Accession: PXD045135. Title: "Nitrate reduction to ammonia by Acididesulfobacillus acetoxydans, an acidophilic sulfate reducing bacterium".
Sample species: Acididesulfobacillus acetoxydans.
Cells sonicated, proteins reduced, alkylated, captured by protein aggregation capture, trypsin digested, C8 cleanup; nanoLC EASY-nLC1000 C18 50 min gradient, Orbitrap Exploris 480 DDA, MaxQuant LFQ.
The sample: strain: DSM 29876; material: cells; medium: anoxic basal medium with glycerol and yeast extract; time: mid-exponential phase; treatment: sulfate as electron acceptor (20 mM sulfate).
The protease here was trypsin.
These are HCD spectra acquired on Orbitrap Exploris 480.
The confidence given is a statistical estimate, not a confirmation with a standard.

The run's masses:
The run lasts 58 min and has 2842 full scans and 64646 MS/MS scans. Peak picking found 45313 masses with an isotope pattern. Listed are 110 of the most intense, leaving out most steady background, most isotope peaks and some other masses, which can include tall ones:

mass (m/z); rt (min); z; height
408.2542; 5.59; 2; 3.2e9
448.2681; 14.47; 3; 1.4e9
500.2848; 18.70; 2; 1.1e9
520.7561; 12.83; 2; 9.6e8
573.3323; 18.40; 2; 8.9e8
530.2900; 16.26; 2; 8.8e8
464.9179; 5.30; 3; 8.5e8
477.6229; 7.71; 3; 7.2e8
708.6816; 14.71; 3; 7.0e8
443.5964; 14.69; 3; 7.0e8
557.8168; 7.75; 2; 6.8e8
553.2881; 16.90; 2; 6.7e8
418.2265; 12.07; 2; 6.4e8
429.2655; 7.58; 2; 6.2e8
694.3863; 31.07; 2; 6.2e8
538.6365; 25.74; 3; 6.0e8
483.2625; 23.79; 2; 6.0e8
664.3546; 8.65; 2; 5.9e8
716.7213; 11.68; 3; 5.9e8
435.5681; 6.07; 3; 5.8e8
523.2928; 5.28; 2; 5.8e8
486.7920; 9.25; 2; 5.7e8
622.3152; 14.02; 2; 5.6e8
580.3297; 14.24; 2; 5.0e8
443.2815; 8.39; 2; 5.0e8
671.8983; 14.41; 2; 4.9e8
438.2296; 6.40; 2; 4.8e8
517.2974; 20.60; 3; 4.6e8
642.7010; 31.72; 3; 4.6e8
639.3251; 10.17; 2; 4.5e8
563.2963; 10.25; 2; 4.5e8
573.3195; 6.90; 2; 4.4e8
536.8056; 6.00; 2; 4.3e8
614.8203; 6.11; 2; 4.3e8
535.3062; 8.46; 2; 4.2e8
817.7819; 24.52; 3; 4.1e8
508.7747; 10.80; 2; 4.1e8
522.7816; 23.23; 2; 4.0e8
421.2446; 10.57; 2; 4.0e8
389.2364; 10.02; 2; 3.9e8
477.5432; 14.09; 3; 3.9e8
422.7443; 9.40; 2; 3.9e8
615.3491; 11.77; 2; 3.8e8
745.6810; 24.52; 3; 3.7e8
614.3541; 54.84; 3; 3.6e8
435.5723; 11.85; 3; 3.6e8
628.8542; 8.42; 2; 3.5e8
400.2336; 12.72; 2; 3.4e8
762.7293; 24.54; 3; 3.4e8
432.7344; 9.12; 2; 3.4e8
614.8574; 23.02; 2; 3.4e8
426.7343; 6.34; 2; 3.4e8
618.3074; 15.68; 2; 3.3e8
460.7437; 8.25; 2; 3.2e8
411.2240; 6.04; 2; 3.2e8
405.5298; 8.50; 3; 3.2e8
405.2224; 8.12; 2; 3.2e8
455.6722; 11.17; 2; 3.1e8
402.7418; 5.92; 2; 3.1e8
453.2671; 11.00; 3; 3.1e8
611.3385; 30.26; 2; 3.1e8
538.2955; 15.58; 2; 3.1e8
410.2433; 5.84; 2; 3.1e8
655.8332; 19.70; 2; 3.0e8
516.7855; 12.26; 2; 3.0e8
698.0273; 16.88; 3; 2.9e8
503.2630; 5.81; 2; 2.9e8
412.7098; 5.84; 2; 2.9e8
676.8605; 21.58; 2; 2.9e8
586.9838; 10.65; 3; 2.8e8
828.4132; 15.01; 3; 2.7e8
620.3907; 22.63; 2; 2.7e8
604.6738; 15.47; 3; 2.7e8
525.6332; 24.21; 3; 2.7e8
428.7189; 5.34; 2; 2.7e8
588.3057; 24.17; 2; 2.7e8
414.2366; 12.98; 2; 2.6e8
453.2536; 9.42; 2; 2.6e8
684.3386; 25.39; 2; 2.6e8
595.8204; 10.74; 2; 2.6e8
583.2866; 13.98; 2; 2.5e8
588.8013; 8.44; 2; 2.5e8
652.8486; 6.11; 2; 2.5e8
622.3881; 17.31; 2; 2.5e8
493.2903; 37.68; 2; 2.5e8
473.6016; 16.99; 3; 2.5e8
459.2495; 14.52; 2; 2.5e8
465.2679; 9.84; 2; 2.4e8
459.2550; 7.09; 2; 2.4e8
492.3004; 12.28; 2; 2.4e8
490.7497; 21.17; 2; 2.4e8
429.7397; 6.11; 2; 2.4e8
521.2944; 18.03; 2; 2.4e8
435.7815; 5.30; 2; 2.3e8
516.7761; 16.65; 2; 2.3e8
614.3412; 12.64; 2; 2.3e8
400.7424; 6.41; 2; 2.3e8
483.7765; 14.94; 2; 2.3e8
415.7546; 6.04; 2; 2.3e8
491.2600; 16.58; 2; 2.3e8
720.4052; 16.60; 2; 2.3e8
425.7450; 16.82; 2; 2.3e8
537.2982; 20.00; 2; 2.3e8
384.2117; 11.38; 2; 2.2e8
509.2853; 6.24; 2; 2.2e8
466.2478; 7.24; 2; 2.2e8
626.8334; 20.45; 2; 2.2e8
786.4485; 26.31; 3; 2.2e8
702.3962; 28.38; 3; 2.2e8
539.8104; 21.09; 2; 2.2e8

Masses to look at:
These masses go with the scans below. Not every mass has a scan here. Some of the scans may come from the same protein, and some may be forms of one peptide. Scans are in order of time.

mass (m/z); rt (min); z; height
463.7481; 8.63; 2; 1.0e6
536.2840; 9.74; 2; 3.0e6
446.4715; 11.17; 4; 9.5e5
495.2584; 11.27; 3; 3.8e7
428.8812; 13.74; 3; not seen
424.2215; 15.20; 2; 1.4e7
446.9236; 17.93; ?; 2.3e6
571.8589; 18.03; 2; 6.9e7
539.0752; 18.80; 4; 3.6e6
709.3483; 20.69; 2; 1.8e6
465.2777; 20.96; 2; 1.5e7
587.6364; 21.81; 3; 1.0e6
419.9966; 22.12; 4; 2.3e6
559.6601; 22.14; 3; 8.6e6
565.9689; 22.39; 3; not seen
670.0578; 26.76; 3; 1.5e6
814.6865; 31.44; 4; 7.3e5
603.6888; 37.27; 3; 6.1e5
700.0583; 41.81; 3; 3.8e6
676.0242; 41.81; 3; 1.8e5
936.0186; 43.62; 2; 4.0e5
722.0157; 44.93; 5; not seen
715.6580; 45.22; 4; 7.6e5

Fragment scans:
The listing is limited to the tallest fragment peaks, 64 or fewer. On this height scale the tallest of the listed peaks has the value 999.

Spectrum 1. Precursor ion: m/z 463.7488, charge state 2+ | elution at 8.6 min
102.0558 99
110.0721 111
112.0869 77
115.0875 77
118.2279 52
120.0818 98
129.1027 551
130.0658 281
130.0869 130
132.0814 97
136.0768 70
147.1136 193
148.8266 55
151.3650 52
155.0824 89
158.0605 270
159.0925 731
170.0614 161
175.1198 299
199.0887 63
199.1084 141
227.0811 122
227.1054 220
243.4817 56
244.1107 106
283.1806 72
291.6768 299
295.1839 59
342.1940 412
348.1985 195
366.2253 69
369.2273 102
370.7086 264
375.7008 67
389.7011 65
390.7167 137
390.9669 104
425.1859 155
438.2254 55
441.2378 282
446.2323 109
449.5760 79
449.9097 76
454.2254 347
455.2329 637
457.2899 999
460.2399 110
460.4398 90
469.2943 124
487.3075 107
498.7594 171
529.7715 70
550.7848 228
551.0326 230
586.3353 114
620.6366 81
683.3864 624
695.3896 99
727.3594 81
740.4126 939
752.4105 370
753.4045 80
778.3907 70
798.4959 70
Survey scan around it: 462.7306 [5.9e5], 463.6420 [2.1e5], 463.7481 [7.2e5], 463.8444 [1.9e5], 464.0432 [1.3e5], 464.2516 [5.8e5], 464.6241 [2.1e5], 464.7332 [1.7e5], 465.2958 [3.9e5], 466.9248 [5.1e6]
Marked peaks: y1 +R 175.1198 | y4 +PGK 457.2899 | y5 +E 586.3353 | y6 +P 683.3864 | y6^2 342.1940 | y7 +G 740.4126 | y7^2 370.7086 | b2 +WG 244.1107 | parent-NH3^2 455.2329 | GP internal 155.0824 | PE-CO internal 199.1084 | PE internal 227.1054 | PGK internal 283.1806 | imm(E) 102.0558 | imm(R-NH3) 112.0869 | imm(W) 159.0925
Peptide: WGPEPGKR (secure)

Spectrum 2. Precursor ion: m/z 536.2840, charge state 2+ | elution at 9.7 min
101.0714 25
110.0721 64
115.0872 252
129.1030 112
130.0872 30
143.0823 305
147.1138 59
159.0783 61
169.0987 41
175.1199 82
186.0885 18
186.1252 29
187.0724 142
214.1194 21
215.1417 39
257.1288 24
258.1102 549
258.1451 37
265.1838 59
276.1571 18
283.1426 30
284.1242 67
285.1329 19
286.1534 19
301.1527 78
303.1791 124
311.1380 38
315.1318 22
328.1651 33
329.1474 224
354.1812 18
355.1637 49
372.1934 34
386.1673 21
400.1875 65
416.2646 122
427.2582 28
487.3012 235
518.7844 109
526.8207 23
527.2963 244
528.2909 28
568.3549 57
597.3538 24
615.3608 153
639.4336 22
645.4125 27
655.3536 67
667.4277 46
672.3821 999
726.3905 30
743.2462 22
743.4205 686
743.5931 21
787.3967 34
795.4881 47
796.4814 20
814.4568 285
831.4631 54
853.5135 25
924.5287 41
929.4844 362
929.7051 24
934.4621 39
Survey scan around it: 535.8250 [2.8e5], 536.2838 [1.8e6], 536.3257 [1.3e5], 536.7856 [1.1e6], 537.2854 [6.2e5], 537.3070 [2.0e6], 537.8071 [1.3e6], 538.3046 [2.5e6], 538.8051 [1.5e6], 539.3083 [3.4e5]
Marked peaks: y1 +R 175.1199 | y3 +GA 303.1791 | y4 +L 416.2646 | y5 +A 487.3012 | y6 +Q 615.3608 | y7 +G 672.3821 | y8 +A 743.4205 | y9 +A 814.4568 | y10 +D 929.4844 | b2 +AA 143.0823 | b3 +D 258.1102 | b4 +A 329.1474 | b5 +A 400.1875 | y3-NH3 286.1534 | y7-NH3 655.3536 | y8-NH3 726.3905 | b4-H2O 311.1380 | a2 115.0872 | a4 301.1527 | AD-CO internal 159.0783 | GQ internal 186.0885 | AD internal 187.0724 | DAAG internal 315.1318 | AAGQ internal 328.1651 | imm(Q) 101.0714
Peptide: AADAAGQALGAR (secure)

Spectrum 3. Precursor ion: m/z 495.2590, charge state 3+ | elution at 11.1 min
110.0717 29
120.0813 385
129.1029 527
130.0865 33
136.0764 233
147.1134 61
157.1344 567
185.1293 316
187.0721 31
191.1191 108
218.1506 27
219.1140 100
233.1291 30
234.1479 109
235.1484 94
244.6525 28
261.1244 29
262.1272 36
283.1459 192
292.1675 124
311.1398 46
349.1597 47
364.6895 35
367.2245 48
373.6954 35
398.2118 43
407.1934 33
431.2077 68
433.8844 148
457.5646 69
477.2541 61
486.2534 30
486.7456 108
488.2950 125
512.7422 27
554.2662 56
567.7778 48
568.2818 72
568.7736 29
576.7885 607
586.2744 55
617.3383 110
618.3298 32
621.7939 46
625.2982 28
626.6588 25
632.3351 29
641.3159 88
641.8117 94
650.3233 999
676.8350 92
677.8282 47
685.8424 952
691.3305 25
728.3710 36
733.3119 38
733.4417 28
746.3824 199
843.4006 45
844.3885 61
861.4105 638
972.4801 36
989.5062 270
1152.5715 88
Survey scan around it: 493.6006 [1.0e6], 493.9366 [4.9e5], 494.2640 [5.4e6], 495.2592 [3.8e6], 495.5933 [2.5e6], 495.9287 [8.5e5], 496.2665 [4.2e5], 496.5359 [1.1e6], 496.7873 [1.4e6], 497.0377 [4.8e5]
Marked peaks: y1 +K 147.1134 | y2 +A 218.1506 | y4 +NR 488.2950 | y4^2 244.6525 | y5 +E 617.3383 | y6 +E 746.3824 | y6^2 373.6954 | y7 +D 861.4105 | y7^2 431.2077 | y8 +K 989.5062 | y9 +Y 1152.5715 | y9^2 576.7885 | y10^2 +F 650.3233 | y10^3 433.8844 | y11^2 +A 685.8424 | y11^3 457.5646 | b2 +LA 185.1293 | y1-H2O 129.1029 | y1-NH3 130.0865 | y6-H2O 728.3710 | y6-H2O^2 364.6895 | y7-H2O 843.4006 | y7-NH3 844.3885 | y8-NH3 972.4801 | y8-H2O^2 486.2534 | y8-NH3^2 486.7456 | y9-H2O^2 567.7778 | y10-H2O^2 641.3159 | y10-NH3^2 641.8117 | y11-H2O^2 676.8350 | b4-H2O 477.2541 | b10-NH3^2 625.2982 | a2 157.1344 | AF-CO internal 191.1191 | AF internal 219.1140 | FY-CO internal 283.1459 | YK internal 292.1675 | FY internal 311.1398 | YKD internal 407.1934 | FYKD internal 554.2662 | imm(F) 120.0813 | imm(Y) 136.0764
Peptide: LAFYKDEENRAK (secure)

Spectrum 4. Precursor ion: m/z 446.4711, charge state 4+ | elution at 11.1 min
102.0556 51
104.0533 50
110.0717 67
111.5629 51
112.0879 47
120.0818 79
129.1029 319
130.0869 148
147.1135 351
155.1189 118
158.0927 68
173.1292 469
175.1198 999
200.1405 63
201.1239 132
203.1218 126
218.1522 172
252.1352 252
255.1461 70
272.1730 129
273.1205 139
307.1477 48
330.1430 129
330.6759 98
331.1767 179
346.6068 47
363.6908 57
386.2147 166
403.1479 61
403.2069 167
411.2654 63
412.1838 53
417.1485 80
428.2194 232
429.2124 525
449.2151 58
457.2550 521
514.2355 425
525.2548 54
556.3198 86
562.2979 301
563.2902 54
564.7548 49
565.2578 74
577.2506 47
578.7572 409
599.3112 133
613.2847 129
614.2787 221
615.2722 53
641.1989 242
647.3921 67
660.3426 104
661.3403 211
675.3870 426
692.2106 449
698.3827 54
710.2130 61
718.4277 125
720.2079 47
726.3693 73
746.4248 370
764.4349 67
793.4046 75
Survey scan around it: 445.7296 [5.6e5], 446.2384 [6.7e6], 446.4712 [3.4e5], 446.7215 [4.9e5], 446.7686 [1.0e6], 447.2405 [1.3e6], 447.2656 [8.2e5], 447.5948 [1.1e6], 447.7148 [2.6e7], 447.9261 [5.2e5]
Marked peaks: y1 +R 175.1198 | y2 +P 272.1730 | y3 +N 386.2147 | y4 +A 457.2550 | y5 +V 556.3198 | b5 613.2847 | b5^2 307.1477 | b6 +I 726.3693 | b6^2 363.6908 | b9^2 +EGD 514.2355 | b10^2 +E 578.7572 | b11^2 +A 614.2787 | y1-NH3 158.0927 | y2-NH3 255.1461 | imm(E) 102.0556 | imm(H) 110.0717 | imm(R-NH3) 112.0879 | imm(F) 120.0818
Peptide: FRDGHIEGDEAVANPR (secure)
Apparently also in the isolation window: RYEILAK/2 at m/z 446.77, with y1 147.1135 | y2 218.1522 | b3 449.2151 | b4 562.2979 | b5 675.3870 | b6 746.4248

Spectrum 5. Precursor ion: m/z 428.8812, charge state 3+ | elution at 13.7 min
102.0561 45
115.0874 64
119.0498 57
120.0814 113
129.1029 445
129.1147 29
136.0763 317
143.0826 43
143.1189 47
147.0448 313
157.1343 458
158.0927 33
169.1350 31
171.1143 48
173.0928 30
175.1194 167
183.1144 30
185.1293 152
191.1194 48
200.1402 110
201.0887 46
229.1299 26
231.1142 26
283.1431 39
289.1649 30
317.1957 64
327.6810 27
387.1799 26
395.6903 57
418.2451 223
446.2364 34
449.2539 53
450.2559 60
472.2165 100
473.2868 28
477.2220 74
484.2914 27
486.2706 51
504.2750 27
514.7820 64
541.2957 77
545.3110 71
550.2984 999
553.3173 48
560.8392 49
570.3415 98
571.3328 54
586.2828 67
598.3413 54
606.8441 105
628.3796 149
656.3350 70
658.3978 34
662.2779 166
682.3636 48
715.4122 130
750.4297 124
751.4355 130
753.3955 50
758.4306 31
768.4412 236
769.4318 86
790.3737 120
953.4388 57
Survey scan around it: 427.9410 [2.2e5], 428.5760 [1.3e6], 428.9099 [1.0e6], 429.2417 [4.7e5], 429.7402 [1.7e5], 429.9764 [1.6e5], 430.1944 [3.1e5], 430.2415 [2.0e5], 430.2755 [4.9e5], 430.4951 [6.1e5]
Against scan 3, this peptide measures about 199.13 Da lighter. Recurring here: scan 3's b2. Shifted by that mass, divided by the ion's charge: scan 3's y4 to 289.1649 (y2 here), y7 to 662.2779 (y5 here), y8 to 790.3737 (y6 here), y9 to 953.4388 (y7 here), y9^2 to 477.2220 (y7^2 here).
Marked peaks: y1 +R 175.1194 | y2 +N 289.1649 | y5 +DEE 662.2779 | y6 +K 790.3737 | y6^2 395.6903 | y7 +Y 953.4388 | y7^2 477.2220 | b2 +LA 185.1293 | y1-NH3 158.0927 | y6-NH3^2 387.1799 | a2 157.1343 | imm(E) 102.0561 | imm(F) 120.0814 | imm(R) 129.1147 | imm(Y) 136.0763
Peptide: LAFYKDEENR (secure)
Apparently also in the isolation window: ALAERDPLTAAR/3 at m/z 428.58, with y3 317.1957 | y4 418.2451 | y6 628.3796 | b7 753.3955

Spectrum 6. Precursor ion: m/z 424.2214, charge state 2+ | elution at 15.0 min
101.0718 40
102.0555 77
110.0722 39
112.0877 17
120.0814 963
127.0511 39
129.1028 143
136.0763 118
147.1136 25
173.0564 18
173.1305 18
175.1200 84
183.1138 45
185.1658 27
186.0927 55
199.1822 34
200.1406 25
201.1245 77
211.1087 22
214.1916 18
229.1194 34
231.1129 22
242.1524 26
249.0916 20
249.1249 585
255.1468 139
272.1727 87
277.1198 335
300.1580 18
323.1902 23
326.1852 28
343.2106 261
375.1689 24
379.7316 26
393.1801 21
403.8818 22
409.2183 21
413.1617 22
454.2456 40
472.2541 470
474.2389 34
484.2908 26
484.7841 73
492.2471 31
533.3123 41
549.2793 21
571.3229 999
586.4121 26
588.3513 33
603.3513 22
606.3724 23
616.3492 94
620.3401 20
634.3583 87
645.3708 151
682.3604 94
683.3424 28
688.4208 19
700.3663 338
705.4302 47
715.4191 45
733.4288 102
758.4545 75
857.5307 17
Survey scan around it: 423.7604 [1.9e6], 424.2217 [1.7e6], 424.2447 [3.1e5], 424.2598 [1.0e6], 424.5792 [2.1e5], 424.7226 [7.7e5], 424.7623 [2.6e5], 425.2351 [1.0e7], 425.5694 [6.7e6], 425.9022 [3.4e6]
Marked peaks: y1 +R 175.1200 | y2 +P 272.1727 | y3 +A 343.2106 | y4 +E 472.2541 | y5 +V 571.3229 | y6 +E 700.3663 | b2 +FE 277.1198 | y2-NH3 255.1468 | y3-NH3 326.1852 | y4-H2O 454.2456 | y6-H2O 682.3604 | y6-NH3 683.3424 | a2 249.1249 | EV-CO internal 201.1245 | EV-H2O internal 211.1087 | EV internal 229.1194 | VEA internal 300.1580 | imm(E) 102.0555 | imm(R-NH3) 112.0877 | imm(F) 120.0814
Peptide: FEVEAPR (secure)

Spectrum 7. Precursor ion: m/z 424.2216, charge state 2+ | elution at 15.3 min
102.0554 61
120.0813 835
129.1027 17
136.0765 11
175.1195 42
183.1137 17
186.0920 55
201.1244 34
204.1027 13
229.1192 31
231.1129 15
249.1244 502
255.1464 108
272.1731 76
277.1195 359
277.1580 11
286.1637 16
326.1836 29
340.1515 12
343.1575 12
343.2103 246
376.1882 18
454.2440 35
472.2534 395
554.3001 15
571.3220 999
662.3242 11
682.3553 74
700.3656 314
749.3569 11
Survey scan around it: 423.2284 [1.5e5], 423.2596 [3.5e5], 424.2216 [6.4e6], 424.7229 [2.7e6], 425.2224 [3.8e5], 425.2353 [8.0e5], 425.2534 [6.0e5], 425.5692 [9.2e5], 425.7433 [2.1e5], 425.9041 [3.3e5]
Same precursor as scan 6 and at about the same time. Shared peaks include that scan's b2, y1, y2, y3, y4, y5 and y6.
Marked peaks: y1 +R 175.1195 | y2 +P 272.1731 | y3 +A 343.2103 | y4 +E 472.2534 | y5 +V 571.3220 | y5^2 286.1637 | y6 +E 700.3656 | b2 +FE 277.1195 | b3 +V 376.1882 | y2-NH3 255.1464 | y3-NH3 326.1836 | y4-H2O 454.2440 | y5-NH3 554.3001 | y5-H2O^2 277.1580 | y6-H2O 682.3553 | a2 249.1244 | EV-CO internal 201.1244 | EV internal 229.1192 | imm(E) 102.0554 | imm(F) 120.0813
Peptide: FEVEAPR (secure)

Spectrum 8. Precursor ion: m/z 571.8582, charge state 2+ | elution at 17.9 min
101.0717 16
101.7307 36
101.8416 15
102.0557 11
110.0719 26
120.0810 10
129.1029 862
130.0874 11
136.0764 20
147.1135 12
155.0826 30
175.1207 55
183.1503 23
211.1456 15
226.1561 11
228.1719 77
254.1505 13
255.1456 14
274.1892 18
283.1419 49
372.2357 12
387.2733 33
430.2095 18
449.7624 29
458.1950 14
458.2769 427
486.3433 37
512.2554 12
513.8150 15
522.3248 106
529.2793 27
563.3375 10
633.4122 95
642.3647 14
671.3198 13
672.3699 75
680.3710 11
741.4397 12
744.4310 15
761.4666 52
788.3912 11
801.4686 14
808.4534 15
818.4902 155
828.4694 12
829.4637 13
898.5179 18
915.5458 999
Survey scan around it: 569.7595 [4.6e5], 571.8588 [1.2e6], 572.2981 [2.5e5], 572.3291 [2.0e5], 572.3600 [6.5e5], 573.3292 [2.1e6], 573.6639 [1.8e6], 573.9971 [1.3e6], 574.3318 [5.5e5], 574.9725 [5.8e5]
Marked peaks: y1 +R 175.1207 | y2 +V 274.1892 | y3 +I 387.2733 | y4 +V 486.3433 | y5 +F 633.4122 | y6 +Q 761.4666 | y7 +G 818.4902 | y8 +P 915.5458 | y8^2 458.2769 | y9^2 +K 522.3248 | b2 +VK 228.1719 | y7-NH3 801.4686 | y8-NH3 898.5179 | y8-NH3^2 449.7624 | y9-NH3^2 513.8150 | b2-NH3 211.1456 | PG internal 155.0826 | KP internal 226.1561 | PGQ internal 283.1419 | PGQF internal 430.2095 | PGQFV internal 529.2793 | PGQFVI internal 642.3647 | imm(Q) 101.0717 | imm(F) 120.0810
Peptide: VKPGQFVIVR (secure)

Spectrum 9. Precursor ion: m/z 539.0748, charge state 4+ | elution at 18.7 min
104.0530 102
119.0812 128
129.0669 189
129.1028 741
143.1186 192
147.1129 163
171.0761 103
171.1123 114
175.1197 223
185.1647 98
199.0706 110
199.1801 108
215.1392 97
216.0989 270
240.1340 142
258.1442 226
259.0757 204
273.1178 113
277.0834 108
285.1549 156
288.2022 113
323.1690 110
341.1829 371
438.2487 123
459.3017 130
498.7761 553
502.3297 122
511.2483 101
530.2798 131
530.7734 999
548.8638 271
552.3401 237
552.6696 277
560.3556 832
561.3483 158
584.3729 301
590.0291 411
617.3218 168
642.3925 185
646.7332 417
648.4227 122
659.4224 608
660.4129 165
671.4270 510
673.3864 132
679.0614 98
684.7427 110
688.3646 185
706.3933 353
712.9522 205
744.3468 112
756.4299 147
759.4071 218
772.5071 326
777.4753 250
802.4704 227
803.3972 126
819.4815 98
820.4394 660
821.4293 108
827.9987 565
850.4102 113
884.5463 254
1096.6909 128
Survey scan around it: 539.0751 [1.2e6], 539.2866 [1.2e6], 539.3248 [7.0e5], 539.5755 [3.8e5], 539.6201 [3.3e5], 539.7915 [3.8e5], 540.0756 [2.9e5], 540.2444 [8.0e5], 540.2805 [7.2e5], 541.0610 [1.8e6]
Marked peaks: y1 +K 147.1129 | y4 +VGR 459.3017 | y5 +T 560.3556 | y6 +V 659.4224 | y7 +L 772.5071 | y10^2 +PVK 548.8638 | y12^2 +KA 648.4227 | y13^2 +E 712.9522 | y14^2 +E 777.4753 | y15^2 +T 827.9987 | y15^3 552.3401 | y16^2 +L 884.5463 | y16^3 590.0291 | y18^3 +GL 646.7332 | y19^3 +N 684.7427 | b2 +TN 216.0989 | b3 +G 273.1178 | y1-H2O 129.1028 | y6-NH3 642.3925 | y15-NH3^2 819.4815 | b2-NH3 199.0706 | TVG-H2O internal 240.1340 | TVG internal 258.1442 | NGL internal 285.1549 | y15^3 iso1 552.6696
Peptide: TNGLLTEEKAPVKLVTVGRK (secure)

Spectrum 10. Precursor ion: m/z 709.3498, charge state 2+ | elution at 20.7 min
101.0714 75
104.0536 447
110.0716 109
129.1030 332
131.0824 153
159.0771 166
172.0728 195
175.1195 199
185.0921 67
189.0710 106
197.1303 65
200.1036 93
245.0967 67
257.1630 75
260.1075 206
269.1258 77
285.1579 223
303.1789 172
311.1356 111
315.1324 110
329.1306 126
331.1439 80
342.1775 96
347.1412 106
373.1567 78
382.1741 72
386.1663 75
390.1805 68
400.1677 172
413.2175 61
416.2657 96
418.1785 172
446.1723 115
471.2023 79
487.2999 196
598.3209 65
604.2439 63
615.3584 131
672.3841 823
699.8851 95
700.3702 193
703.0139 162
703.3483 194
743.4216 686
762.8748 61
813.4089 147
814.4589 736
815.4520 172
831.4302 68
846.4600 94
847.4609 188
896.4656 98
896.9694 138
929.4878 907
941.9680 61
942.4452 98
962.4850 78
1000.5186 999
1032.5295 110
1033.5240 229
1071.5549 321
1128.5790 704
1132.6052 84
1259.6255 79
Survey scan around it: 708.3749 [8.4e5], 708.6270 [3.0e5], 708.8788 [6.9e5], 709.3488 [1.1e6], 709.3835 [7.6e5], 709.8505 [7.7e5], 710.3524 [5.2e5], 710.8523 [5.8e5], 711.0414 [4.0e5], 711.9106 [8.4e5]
Relative to scan 2, the neutral mass is about 346.13 Da heavier. Recurring here: scan 2's y3, y4, y5, y6, y7, y8, y9 and y10. Moved by the same mass: scan 2's b3 to 604.2439 (b7 here).
Marked peaks: y1 +R 175.1195 | y3 +GA 303.1789 | y4 +L 416.2657 | y5 +A 487.2999 | y6 +Q 615.3584 | y7 +G 672.3841 | y8 +A 743.4216 | y9 +A 814.4589 | y10 +D 929.4878 | y11 +A 1000.5186 | y12 +A 1071.5549 | y13 +G 1128.5790 | y14 +M 1259.6255 | b2 +SA 159.0771 | b4 +MG 347.1412 | b5 +A 418.1785 | b7 +AD 604.2439 | b4-H2O 329.1306 | b5-H2O 400.1677 | b6-H2O 471.2023 | a2 131.0824 | a5 390.1805 | MG internal 189.0710 | QA internal 200.1036 | AMG internal 260.1075 | GAAD internal 315.1324 | AMGA internal 331.1439 | imm(Q) 101.0714 | imm(M) 104.0536
Peptide: SAMGAADAAGQALGAR (secure)

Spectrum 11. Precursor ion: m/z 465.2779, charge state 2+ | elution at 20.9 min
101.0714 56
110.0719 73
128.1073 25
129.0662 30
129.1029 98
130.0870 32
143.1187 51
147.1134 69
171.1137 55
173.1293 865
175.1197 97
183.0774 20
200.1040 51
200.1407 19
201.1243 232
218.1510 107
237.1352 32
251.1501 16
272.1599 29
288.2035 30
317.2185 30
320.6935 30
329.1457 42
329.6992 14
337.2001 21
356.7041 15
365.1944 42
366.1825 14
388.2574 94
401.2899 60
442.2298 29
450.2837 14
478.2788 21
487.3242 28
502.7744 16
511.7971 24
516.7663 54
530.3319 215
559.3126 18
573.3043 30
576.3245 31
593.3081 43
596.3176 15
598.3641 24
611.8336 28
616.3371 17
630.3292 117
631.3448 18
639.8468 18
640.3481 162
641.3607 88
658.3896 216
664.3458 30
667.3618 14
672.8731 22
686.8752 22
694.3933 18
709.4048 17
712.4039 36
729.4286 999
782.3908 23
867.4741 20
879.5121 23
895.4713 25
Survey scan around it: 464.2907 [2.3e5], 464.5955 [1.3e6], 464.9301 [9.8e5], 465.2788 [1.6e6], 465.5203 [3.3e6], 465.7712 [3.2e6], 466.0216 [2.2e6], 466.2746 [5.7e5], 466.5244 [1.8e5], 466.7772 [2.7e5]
Marked peaks: y1 +R 175.1197 | y2 +I 288.2035 | y3 +I 401.2899 | y4 +E 530.3319 | y5 +Q 658.3896 | y5^2 329.6992 | y6 +A 729.4286 | b2 +SI 201.1243 | b3 +A 272.1599 | y5-NH3 641.3607 | y5-H2O^2 320.6935 | y6-NH3 712.4039 | y6-NH3^2 356.7041 | a2 173.1293 | AQ internal 200.1040 | AQE internal 329.1457 | IAQE internal 442.2298 | imm(Q) 101.0714
Peptide: SIAQEIIR (secure)
Apparently also in the isolation window: GAVHLDAPVRENLVAVAK/4 at m/z 465.52, with b2 129.0662 | y1 147.1134 | y2 218.1510 | y3 317.2185 | b4 365.1944 | y4 388.2574 | b5 478.2788 | y5 487.3242 | b6 593.3081 | b7 664.3458

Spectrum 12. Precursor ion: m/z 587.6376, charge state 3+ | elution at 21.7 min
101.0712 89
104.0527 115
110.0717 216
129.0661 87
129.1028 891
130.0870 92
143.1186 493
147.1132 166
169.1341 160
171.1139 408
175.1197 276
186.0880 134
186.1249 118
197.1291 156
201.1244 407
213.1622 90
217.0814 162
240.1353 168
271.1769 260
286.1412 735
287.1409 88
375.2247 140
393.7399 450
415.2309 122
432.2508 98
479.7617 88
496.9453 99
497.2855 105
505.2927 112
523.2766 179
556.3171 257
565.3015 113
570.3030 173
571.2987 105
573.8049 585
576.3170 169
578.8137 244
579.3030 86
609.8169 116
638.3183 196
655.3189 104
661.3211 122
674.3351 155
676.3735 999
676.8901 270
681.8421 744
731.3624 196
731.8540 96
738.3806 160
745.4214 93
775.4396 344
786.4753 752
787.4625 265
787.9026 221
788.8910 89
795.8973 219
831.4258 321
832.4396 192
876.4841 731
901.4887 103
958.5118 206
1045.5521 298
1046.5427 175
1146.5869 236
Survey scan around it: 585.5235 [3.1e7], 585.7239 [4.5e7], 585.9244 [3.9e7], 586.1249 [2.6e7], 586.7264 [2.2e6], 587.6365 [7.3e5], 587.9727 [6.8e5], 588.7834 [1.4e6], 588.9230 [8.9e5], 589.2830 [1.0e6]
Marked peaks: y1 +R 175.1197 | y4 +KAM 505.2927 | y7 +PLA 786.4753 | y7^2 393.7399 | y8 +D 901.4887 | y9 +G 958.5118 | y9^2 479.7617 | y10 +S 1045.5521 | y10^2 523.2766 | y11 +T 1146.5869 | y11^2 573.8049 | y12^2 +E 638.3183 | y13^2 +S 681.8421 | y14^2 +I 738.3806 | y15^2 +D 795.8973 | y16^2 +A 831.4258 | b2 +VA 171.1139 | b3 +D 286.1412 | a2 143.1186 | IS internal 201.1244 | SE internal 217.0814 | AKA internal 271.1769 | imm(M) 104.0527
Peptide: VADISETSGDPLAKAMR (secure)

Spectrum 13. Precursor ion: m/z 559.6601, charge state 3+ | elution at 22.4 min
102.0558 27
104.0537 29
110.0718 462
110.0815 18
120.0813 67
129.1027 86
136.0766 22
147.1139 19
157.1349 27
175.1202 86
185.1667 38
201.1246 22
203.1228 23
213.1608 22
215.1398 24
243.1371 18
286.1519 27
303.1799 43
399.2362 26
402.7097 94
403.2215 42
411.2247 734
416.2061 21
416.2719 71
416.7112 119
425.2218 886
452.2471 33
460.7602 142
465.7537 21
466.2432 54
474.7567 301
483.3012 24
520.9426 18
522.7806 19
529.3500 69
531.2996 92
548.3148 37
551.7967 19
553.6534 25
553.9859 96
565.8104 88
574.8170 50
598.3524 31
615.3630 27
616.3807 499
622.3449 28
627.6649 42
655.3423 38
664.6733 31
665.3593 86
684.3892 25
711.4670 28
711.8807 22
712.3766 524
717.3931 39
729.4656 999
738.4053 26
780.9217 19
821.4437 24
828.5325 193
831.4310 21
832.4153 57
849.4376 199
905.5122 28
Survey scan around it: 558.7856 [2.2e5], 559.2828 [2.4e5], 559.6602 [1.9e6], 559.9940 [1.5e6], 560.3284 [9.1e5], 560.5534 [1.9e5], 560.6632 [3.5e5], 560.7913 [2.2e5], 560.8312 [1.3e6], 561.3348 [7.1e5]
Marked peaks: y1 +R 175.1202 | y3 +GA 303.1799 | y5 +IL 529.3500 | y6 +S 616.3807 | y7 +I 729.4656 | y8 +V 828.5325 | y9^2 +H 483.3012 | b7 712.3766 | b8 +H 849.4376 | b8^2 425.2218 | b9^2 +V 474.7567 | b10^2 +I 531.2996 | b11^2 +S 574.8170 | y3-NH3 286.1519 | y4-NH3 399.2362 | y14-NH3^2 738.4053 | b8-H2O 831.4310 | b8-NH3 832.4153 | b8-NH3^2 416.7112 | b9-H2O^2 465.7537 | b9-NH3^2 466.2432 | b10-NH3^2 522.7806 | b11-H2O^2 565.8104 | a2 157.1349 | a8 821.4437 | parent-H2O^3 553.6534 | parent-NH3^3 553.9859 | VI-CO internal 185.1667 | IS internal 201.1246 | VI internal 213.1608 | imm(E) 102.0558 | imm(H) 110.0718
Peptide: ALREAGNHVISILGAR (probable)

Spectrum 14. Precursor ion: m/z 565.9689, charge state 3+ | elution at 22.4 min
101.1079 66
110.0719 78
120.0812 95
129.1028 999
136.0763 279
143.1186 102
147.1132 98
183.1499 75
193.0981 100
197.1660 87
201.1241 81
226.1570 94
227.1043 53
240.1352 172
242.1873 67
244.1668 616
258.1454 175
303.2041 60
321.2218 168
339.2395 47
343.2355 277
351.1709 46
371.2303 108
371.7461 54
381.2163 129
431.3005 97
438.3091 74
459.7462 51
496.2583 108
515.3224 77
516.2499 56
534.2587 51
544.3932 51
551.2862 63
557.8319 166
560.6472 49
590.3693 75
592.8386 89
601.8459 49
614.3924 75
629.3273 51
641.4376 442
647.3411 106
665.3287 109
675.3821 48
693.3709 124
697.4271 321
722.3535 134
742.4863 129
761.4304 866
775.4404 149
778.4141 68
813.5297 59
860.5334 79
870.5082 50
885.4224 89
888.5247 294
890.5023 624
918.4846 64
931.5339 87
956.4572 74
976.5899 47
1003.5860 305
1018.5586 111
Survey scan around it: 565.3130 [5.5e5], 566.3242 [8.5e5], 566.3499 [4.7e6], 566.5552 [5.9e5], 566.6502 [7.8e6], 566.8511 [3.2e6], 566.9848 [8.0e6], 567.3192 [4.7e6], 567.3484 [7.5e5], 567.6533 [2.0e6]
Marked peaks: y6 693.3709 | y8 +PQ 918.4846 | y8^2 459.7462 | b6 665.3287 | b7 +I 778.4141 | b4-H2O 381.2163 | a2 143.1186 | a3 258.1454 | imm(H) 110.0719 | imm(Y) 136.0763
Peptide: VADLHEIPQGAYNIR (uncertain)
Apparently also in the isolation window: GYKFPEYATPIKVGK/3 at m/z 566.65, with y1 147.1132 | y3 303.2041 | y4 431.3005 | b4 496.2583 | y6 641.4376 | b6 722.3535 | y7 742.4863 | y8 813.5297 | b7 885.4224 | b8 956.4572 | y9 976.5899

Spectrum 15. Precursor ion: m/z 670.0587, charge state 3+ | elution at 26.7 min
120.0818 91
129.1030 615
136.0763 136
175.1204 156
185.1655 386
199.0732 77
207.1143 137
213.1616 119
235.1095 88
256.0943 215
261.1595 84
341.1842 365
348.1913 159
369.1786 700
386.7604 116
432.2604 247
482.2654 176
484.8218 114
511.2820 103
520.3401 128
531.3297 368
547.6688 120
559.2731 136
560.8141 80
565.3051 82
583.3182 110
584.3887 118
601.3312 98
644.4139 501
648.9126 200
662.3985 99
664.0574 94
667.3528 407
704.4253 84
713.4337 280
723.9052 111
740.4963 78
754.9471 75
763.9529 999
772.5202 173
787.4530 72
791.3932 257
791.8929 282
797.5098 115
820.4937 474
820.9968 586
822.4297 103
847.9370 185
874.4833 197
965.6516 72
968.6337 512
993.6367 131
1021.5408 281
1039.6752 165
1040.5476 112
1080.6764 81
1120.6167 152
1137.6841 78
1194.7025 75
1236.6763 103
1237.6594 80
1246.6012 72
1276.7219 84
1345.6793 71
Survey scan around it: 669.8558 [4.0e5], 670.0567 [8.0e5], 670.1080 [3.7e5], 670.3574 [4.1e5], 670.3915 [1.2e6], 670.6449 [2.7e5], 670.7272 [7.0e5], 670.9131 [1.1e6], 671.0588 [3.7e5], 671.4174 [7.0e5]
Marked peaks: y1 +R 175.1204 | y4 +TVG 432.2604 | y5 +V 531.3297 | y6 +L 644.4139 | y7 +K 772.5202 | y7^2 386.7604 | y9 +PV 968.6337 | y9^2 484.8218 | y10 +A 1039.6752 | y10^2 520.3401 | y11^2 +K 584.3887 | y12^2 +E 648.9126 | y13^2 +E 713.4337 | y14^2 +T 763.9529 | y15^2 +L 820.4937 | b2 +TN[Ammonia-loss] 199.0732 | b3 +G 256.0943 | b4 +L 369.1786 | b5 +L 482.2654 | b6 +T 583.3182 | b10 1040.5476 | b12 +PV 1236.6763 | y13-H2O^2 704.4253 | y14-H2O^2 754.9471 | b6-H2O 565.3051 | a4 341.1842 | parent-H2O^3 664.0574 | LV-CO internal 185.1655 | LV internal 213.1616 | y15^2 iso1 820.9968
Peptide: TN[Ammonia-loss]GLLTEEKAPVKLVTVGR (favoured)

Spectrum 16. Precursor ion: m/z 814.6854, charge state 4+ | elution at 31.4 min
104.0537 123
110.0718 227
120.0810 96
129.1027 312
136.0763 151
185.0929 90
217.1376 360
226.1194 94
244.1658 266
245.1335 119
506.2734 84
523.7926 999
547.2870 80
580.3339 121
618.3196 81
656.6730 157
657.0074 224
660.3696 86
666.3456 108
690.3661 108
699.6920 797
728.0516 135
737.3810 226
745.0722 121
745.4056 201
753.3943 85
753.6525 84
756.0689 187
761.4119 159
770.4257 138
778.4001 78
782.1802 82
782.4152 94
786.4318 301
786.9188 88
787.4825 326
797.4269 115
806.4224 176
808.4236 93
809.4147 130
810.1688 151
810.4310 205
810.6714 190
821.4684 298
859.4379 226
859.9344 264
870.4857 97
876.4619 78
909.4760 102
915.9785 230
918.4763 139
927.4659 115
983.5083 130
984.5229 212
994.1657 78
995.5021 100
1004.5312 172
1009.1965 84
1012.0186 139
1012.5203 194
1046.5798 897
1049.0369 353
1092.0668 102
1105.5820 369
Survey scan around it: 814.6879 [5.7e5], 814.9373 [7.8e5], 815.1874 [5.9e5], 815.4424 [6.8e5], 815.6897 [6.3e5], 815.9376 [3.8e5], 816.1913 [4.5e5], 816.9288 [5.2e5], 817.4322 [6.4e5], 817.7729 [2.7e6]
Marked peaks: y7 821.4684 | y9 +PQ 1046.5798 | y9^2 523.7926 | y10^2 +I 580.3339 | y22^3 870.4857 | y26^3 1004.5312 | y26^4 753.6525 | b2 +ML 245.1335 | b15^2 859.4379 | b16^2 +L 915.9785 | b17^2 +H 984.5229 | b17^3 656.6730 | b18^2 +E 1049.0369 | b18^3 699.6920 | b19^2 +I 1105.5820 | b19^3 737.3810 | b24^3 909.4760 | y1-H2O 129.1027 | y13-NH3^2 761.4119 | a2 217.1376 | parent-H2O^4 810.1688 | parent-NH3^4 810.4310 | PQ internal 226.1194 | imm(M) 104.0537 | imm(H) 110.0718 | imm(Y) 136.0763 | b17^3 iso1 657.0074 | b15^2 iso1 859.9344
Peptide: MLSSLDKQMLERVADLHEIPQGAYNIRK (probable)

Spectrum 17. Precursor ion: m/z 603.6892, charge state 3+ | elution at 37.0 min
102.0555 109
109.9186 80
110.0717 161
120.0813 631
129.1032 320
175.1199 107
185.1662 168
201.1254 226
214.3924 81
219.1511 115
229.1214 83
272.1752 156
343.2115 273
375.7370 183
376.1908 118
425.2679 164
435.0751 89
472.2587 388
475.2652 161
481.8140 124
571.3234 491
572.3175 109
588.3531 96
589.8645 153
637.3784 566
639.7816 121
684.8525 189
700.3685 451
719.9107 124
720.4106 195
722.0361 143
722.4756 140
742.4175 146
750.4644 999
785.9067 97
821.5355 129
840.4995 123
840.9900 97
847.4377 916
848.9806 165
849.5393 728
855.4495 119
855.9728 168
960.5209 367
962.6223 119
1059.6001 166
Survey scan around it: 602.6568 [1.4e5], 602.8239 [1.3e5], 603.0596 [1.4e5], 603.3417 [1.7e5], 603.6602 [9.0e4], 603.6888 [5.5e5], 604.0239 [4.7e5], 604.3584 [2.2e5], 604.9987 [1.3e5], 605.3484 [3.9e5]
Compared with scan 7, the neutral mass is about 961.62 Da heavier. Recurring here: scan 7's y1, y2, y3, y4, y5 and y6.
Marked peaks: y1 +R 175.1199 | y2 +P 272.1752 | y3 +A 343.2115 | y4 +E 472.2587 | y5 +V 571.3234 | y6 +E 700.3685 | y7 +F 847.4377 | y8 +L 960.5209 | y9 +V 1059.6001 | b6 637.3784 | b7 +I 750.4644 | b7^2 375.7370 | b8 +V 849.5393 | b8^2 425.2679 | b9 +L 962.6223 | b9^2 481.8140 | a7 722.4756 | a8 821.5355 | EV-CO internal 201.1254 | EV internal 229.1214 | FEV internal 376.1908 | imm(E) 102.0555 | imm(F) 120.0813
Peptide: RQLAPAIVLFEVEAPR (secure)

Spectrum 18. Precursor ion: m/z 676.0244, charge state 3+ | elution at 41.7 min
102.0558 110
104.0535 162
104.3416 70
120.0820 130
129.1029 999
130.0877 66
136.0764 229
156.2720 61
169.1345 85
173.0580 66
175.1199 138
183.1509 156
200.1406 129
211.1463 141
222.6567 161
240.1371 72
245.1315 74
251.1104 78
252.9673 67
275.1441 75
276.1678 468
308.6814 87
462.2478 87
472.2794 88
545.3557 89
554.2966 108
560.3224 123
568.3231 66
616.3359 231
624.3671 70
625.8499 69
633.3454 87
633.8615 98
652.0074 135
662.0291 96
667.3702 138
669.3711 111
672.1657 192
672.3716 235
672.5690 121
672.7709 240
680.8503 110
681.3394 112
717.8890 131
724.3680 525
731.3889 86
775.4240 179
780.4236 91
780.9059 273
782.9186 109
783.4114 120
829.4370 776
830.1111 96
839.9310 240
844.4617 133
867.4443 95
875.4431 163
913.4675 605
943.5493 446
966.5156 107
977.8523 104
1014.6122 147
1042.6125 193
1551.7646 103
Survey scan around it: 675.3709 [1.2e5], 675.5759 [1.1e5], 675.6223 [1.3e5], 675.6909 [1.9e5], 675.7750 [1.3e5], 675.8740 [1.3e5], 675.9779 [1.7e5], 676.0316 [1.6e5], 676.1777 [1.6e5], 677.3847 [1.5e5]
Marked peaks: none made
Peptide: unidentified

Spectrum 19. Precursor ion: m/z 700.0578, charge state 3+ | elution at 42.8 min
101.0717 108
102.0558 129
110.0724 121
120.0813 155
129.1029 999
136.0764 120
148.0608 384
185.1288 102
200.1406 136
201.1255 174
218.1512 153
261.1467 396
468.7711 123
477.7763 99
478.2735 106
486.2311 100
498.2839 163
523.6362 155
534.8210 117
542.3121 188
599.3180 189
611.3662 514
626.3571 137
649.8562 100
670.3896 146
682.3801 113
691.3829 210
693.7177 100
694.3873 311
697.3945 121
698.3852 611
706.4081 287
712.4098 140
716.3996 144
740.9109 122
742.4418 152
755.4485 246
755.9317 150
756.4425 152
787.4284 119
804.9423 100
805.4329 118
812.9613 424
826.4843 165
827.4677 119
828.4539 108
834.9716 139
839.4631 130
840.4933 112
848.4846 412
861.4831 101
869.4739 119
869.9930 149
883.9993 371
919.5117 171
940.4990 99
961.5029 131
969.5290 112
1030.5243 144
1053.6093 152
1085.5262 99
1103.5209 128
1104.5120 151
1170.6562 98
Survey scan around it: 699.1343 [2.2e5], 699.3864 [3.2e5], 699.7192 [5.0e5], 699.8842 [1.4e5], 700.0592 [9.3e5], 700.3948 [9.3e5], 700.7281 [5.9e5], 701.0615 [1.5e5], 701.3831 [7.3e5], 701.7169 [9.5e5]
Marked peaks: y1 +E 148.0608 | y2 +L 261.1467 | b5 498.2839 | b6 +I 611.3662 | b7 +T 712.4098 | b8 +K 840.4933 | b9 +E 969.5290 | b12^2 +ISE 649.8562 | b13^2 +I 706.4081 | b14^2 +V 755.9317 | b16^2 +GG 812.9613 | b17^2 +A 848.4846 | b18^2 +A 883.9993 | b19^2 +A 919.5117 | y17-H2O^2 827.4677 | b13-H2O^2 697.3945 | b17-H2O^2 839.4631 | parent-NH3^3 694.3873 | imm(Q) 101.0717 | imm(E) 102.0558
Peptide: ARQAAITKEISEIVGGAAALE (secure)
Apparently also in the isolation window: RVDDLVKQLNEAVEQAAKA/3 at m/z 699.72, with y2 218.1512 | b4 486.2311 | b5 599.3180 | b6 698.3852 | y7 716.3996 | b7 826.4843 | y10 1030.5243

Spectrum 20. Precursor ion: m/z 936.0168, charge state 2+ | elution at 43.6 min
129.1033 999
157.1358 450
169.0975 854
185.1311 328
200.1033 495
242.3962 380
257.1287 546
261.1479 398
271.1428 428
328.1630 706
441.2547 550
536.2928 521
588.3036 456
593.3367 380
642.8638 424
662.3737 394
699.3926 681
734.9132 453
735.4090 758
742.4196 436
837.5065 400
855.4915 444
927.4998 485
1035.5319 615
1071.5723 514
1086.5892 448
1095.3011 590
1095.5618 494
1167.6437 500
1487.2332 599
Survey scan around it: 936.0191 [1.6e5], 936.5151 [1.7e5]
Compared with scan 19, the neutral mass is about 227.13 Da lighter. Shared peaks include scan 19's y2. Shifted by that mass, divided by the ion's charge: scan 19's b12^2 to 536.2928 (b10^2 here), b16^2 to 699.3926 (b14^2 here), b17^2 to 734.9132 (b15^2 here).
Marked peaks: y2 +LE 261.1479 | y7 588.3036 | b2 +QA 200.1033 | b3 +A 271.1428 | b7 742.4196 | b8 +I 855.4915 | b10 +SE 1071.5723 | b10^2 536.2928 | b14^2 699.3926 | b15^2 +A 734.9132 | y15-H2O^2 735.4090 | b8-H2O 837.5065 | b11-NH3 1167.6437 | b13-NH3^2 662.3737 | parent-NH3^2 927.4998 | AI-CO internal 157.1358 | AI internal 185.1311 | GGAA internal 257.1287
Peptide: QAAITKEISEIVGGAAALE (secure)

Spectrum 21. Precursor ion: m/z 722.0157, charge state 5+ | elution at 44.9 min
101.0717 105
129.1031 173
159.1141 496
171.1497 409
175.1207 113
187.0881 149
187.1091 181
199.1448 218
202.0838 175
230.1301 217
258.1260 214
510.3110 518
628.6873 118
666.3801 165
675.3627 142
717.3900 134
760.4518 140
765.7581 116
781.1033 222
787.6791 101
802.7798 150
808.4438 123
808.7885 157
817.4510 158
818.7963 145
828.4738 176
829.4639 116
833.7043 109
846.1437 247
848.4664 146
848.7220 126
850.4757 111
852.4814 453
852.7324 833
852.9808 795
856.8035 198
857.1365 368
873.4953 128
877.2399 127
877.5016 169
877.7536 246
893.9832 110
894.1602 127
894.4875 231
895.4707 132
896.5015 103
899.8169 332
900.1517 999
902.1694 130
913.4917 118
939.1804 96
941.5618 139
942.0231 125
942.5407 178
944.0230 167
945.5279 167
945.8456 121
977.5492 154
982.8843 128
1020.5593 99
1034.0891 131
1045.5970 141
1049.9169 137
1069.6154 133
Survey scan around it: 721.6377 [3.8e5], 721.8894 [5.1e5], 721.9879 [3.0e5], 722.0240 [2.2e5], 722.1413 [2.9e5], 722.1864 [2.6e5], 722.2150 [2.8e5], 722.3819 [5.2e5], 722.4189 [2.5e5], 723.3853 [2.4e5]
Marked peaks: y1 +R 175.1207 | y8^2 510.3110 | y12^2 717.3900 | y15^2 +LAQ 873.4953 | y16^2 +H 942.0231 | y17^2 +A 977.5492 | y18^2 +L 1034.0891 | y20^3 +EV 765.7581 | y21^3 +Q 808.4438 | y22^3 +L 846.1437 | b2 +VV 199.1448 | b8 828.4738 | b9 +I 941.5618 | b10 +Q 1069.6154 | b16-H2O^2 852.9808 | a2 171.1497 | imm(Q) 101.0717
Peptide: VVAARPYAIQLQEVLAHLAQAEVDVRHPLLER at M+1 (probable)

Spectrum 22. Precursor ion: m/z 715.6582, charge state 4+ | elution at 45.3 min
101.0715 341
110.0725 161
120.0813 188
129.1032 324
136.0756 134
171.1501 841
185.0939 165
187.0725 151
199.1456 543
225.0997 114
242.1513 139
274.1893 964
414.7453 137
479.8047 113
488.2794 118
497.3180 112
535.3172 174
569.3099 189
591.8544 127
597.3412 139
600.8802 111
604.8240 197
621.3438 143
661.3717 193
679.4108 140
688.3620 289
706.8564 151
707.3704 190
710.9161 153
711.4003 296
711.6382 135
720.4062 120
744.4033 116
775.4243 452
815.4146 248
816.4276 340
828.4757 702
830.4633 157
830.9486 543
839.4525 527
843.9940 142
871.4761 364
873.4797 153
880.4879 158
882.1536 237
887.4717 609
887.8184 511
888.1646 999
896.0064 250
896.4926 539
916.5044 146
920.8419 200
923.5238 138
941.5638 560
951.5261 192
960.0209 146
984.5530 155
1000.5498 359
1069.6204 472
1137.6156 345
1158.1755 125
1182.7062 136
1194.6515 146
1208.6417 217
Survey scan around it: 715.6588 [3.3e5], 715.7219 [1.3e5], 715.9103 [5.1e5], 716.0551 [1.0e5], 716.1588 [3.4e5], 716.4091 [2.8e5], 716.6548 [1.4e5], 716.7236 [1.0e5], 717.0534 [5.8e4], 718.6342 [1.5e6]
Marked peaks: y2 +VR 274.1893 | y4 +VD 488.2794 | y6 +AE 688.3620 | y7 +Q 816.4276 | y8 +A 887.4717 | y9 +L 1000.5498 | y10 +H 1137.6156 | y10^2 569.3099 | y11 +A 1208.6417 | y11^2 604.8240 | y12^2 +L 661.3717 | y13^2 +V 710.9161 | y14^2 +E 775.4243 | y15^2 +Q 839.4525 | y16^2 +L 896.0064 | y17^2 +Q 960.0209 | y24^3 887.8184 | y25^3 +V 920.8419 | b2 +VV 199.1456 | b5 +AAR 497.3180 | b8 +PYA 828.4757 | b8^2 414.7453 | b9 +I 941.5638 | b10 +Q 1069.6204 | b10^2 535.3172 | b11 +L 1182.7062 | b11^2 591.8544 | b13^2 +QE 720.4062 | y15-H2O^2 830.4633 | y15-NH3^2 830.9486 | y17-NH3^2 951.5261 | a2 171.1501 | parent-NH3^4 711.4003 | IQ internal 242.1513 | imm(Q) 101.0715 | imm(H) 110.0725 | imm(Y) 136.0756
Peptide: VVAARPYAIQLQEVLAHLAQAEVDVR (secure)

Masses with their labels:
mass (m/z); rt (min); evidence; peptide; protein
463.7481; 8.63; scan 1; WGPEPGKR; Predicted metal-binding protein (DUF2103) (A0A8S0W7V3)
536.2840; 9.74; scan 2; AADAAGQALGAR; O-antigen ligase-related protein (A0A8S0Y1L6)
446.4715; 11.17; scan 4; FRDGHIEGDEAVANPR; ABC transporter (A0A8S0W657)
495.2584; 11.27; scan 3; LAFYKDEENRAK; Cytochrome-c3 hydrogenase, gamma subunit (A0A8S0WPS0)
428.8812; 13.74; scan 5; LAFYKDEENR; Cytochrome-c3 hydrogenase, gamma subunit (A0A8S0WPS0)
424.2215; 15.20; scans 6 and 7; FEVEAPR; Cytochrome-c3 hydrogenase, gamma subunit (A0A8S0WPS0)
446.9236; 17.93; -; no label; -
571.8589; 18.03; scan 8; VKPGQFVIVR; Cytochrome-c3 hydrogenase, gamma subunit (A0A8S0WPS0)
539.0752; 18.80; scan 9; TNGLLTEEKAPVKLVTVGRK; atpG
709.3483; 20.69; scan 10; SAMGAADAAGQALGAR; O-antigen ligase-related protein (A0A8S0Y1L6)
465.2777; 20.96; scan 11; SIAQEIIR; atpG
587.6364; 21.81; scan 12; VADISETSGDPLAKAMR; Dinucleotide-utilizing enzyme possibly involved in molybdopterin or thiamin biosynthesis (A0A8S0XC64)
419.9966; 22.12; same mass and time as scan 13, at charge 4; ALREAGNHVISILGAR; Cytochrome-c3 hydrogenase, gamma subunit (A0A8S0WPS0)
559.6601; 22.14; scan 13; ALREAGNHVISILGAR; Cytochrome-c3 hydrogenase, gamma subunit (A0A8S0WPS0)
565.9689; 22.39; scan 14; VADLHEIPQGAYNIR (uncertain); Conserved protein (A0A8S0WYY6), if the peptide is right
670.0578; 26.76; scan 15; TN[Ammonia-loss]GLLTEEKAPVKLVTVGR (uncertain); atpG, if the peptide is right
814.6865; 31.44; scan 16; MLSSLDKQMLERVADLHEIPQGAYNIRK; Conserved protein (A0A8S0WYY6)
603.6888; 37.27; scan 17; RQLAPAIVLFEVEAPR; Cytochrome-c3 hydrogenase, gamma subunit (A0A8S0WPS0)
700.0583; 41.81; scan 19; ARQAAITKEISEIVGGAAALE; atpG
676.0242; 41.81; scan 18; no label; -
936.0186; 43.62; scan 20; QAAITKEISEIVGGAAALE; atpG
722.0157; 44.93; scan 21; VVAARPYAIQLQEVLAHLAQAEVDVRHPLLER at M+1; atpG
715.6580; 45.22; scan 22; VVAARPYAIQLQEVLAHLAQAEVDVR; atpG

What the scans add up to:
- Scans 2 and 10: 2 peptides of O-antigen ligase-related protein (DEACI_0241, A0A8S0Y1L6). These scans cover residues 565-580 of its 820 residues.
- Scans 3, 5, 6, 7, 8, 13 and 17: 6 peptides of Cytochrome-c3 hydrogenase, gamma subunit (DEACI_2508, A0A8S0WPS0). These scans cover residues 10-25, 30-39, 121-136 and 259-270 of its 281 residues.
- Scans 9, 11, 19, 20, 21 and 22: 6 peptides of ATP synthase gamma chain (atpG, A0A8S0XUT9). These scans cover residues 39-70, 99-118, 148-155 and 261-281 of its 281 residues. Scan 15 may belong here too.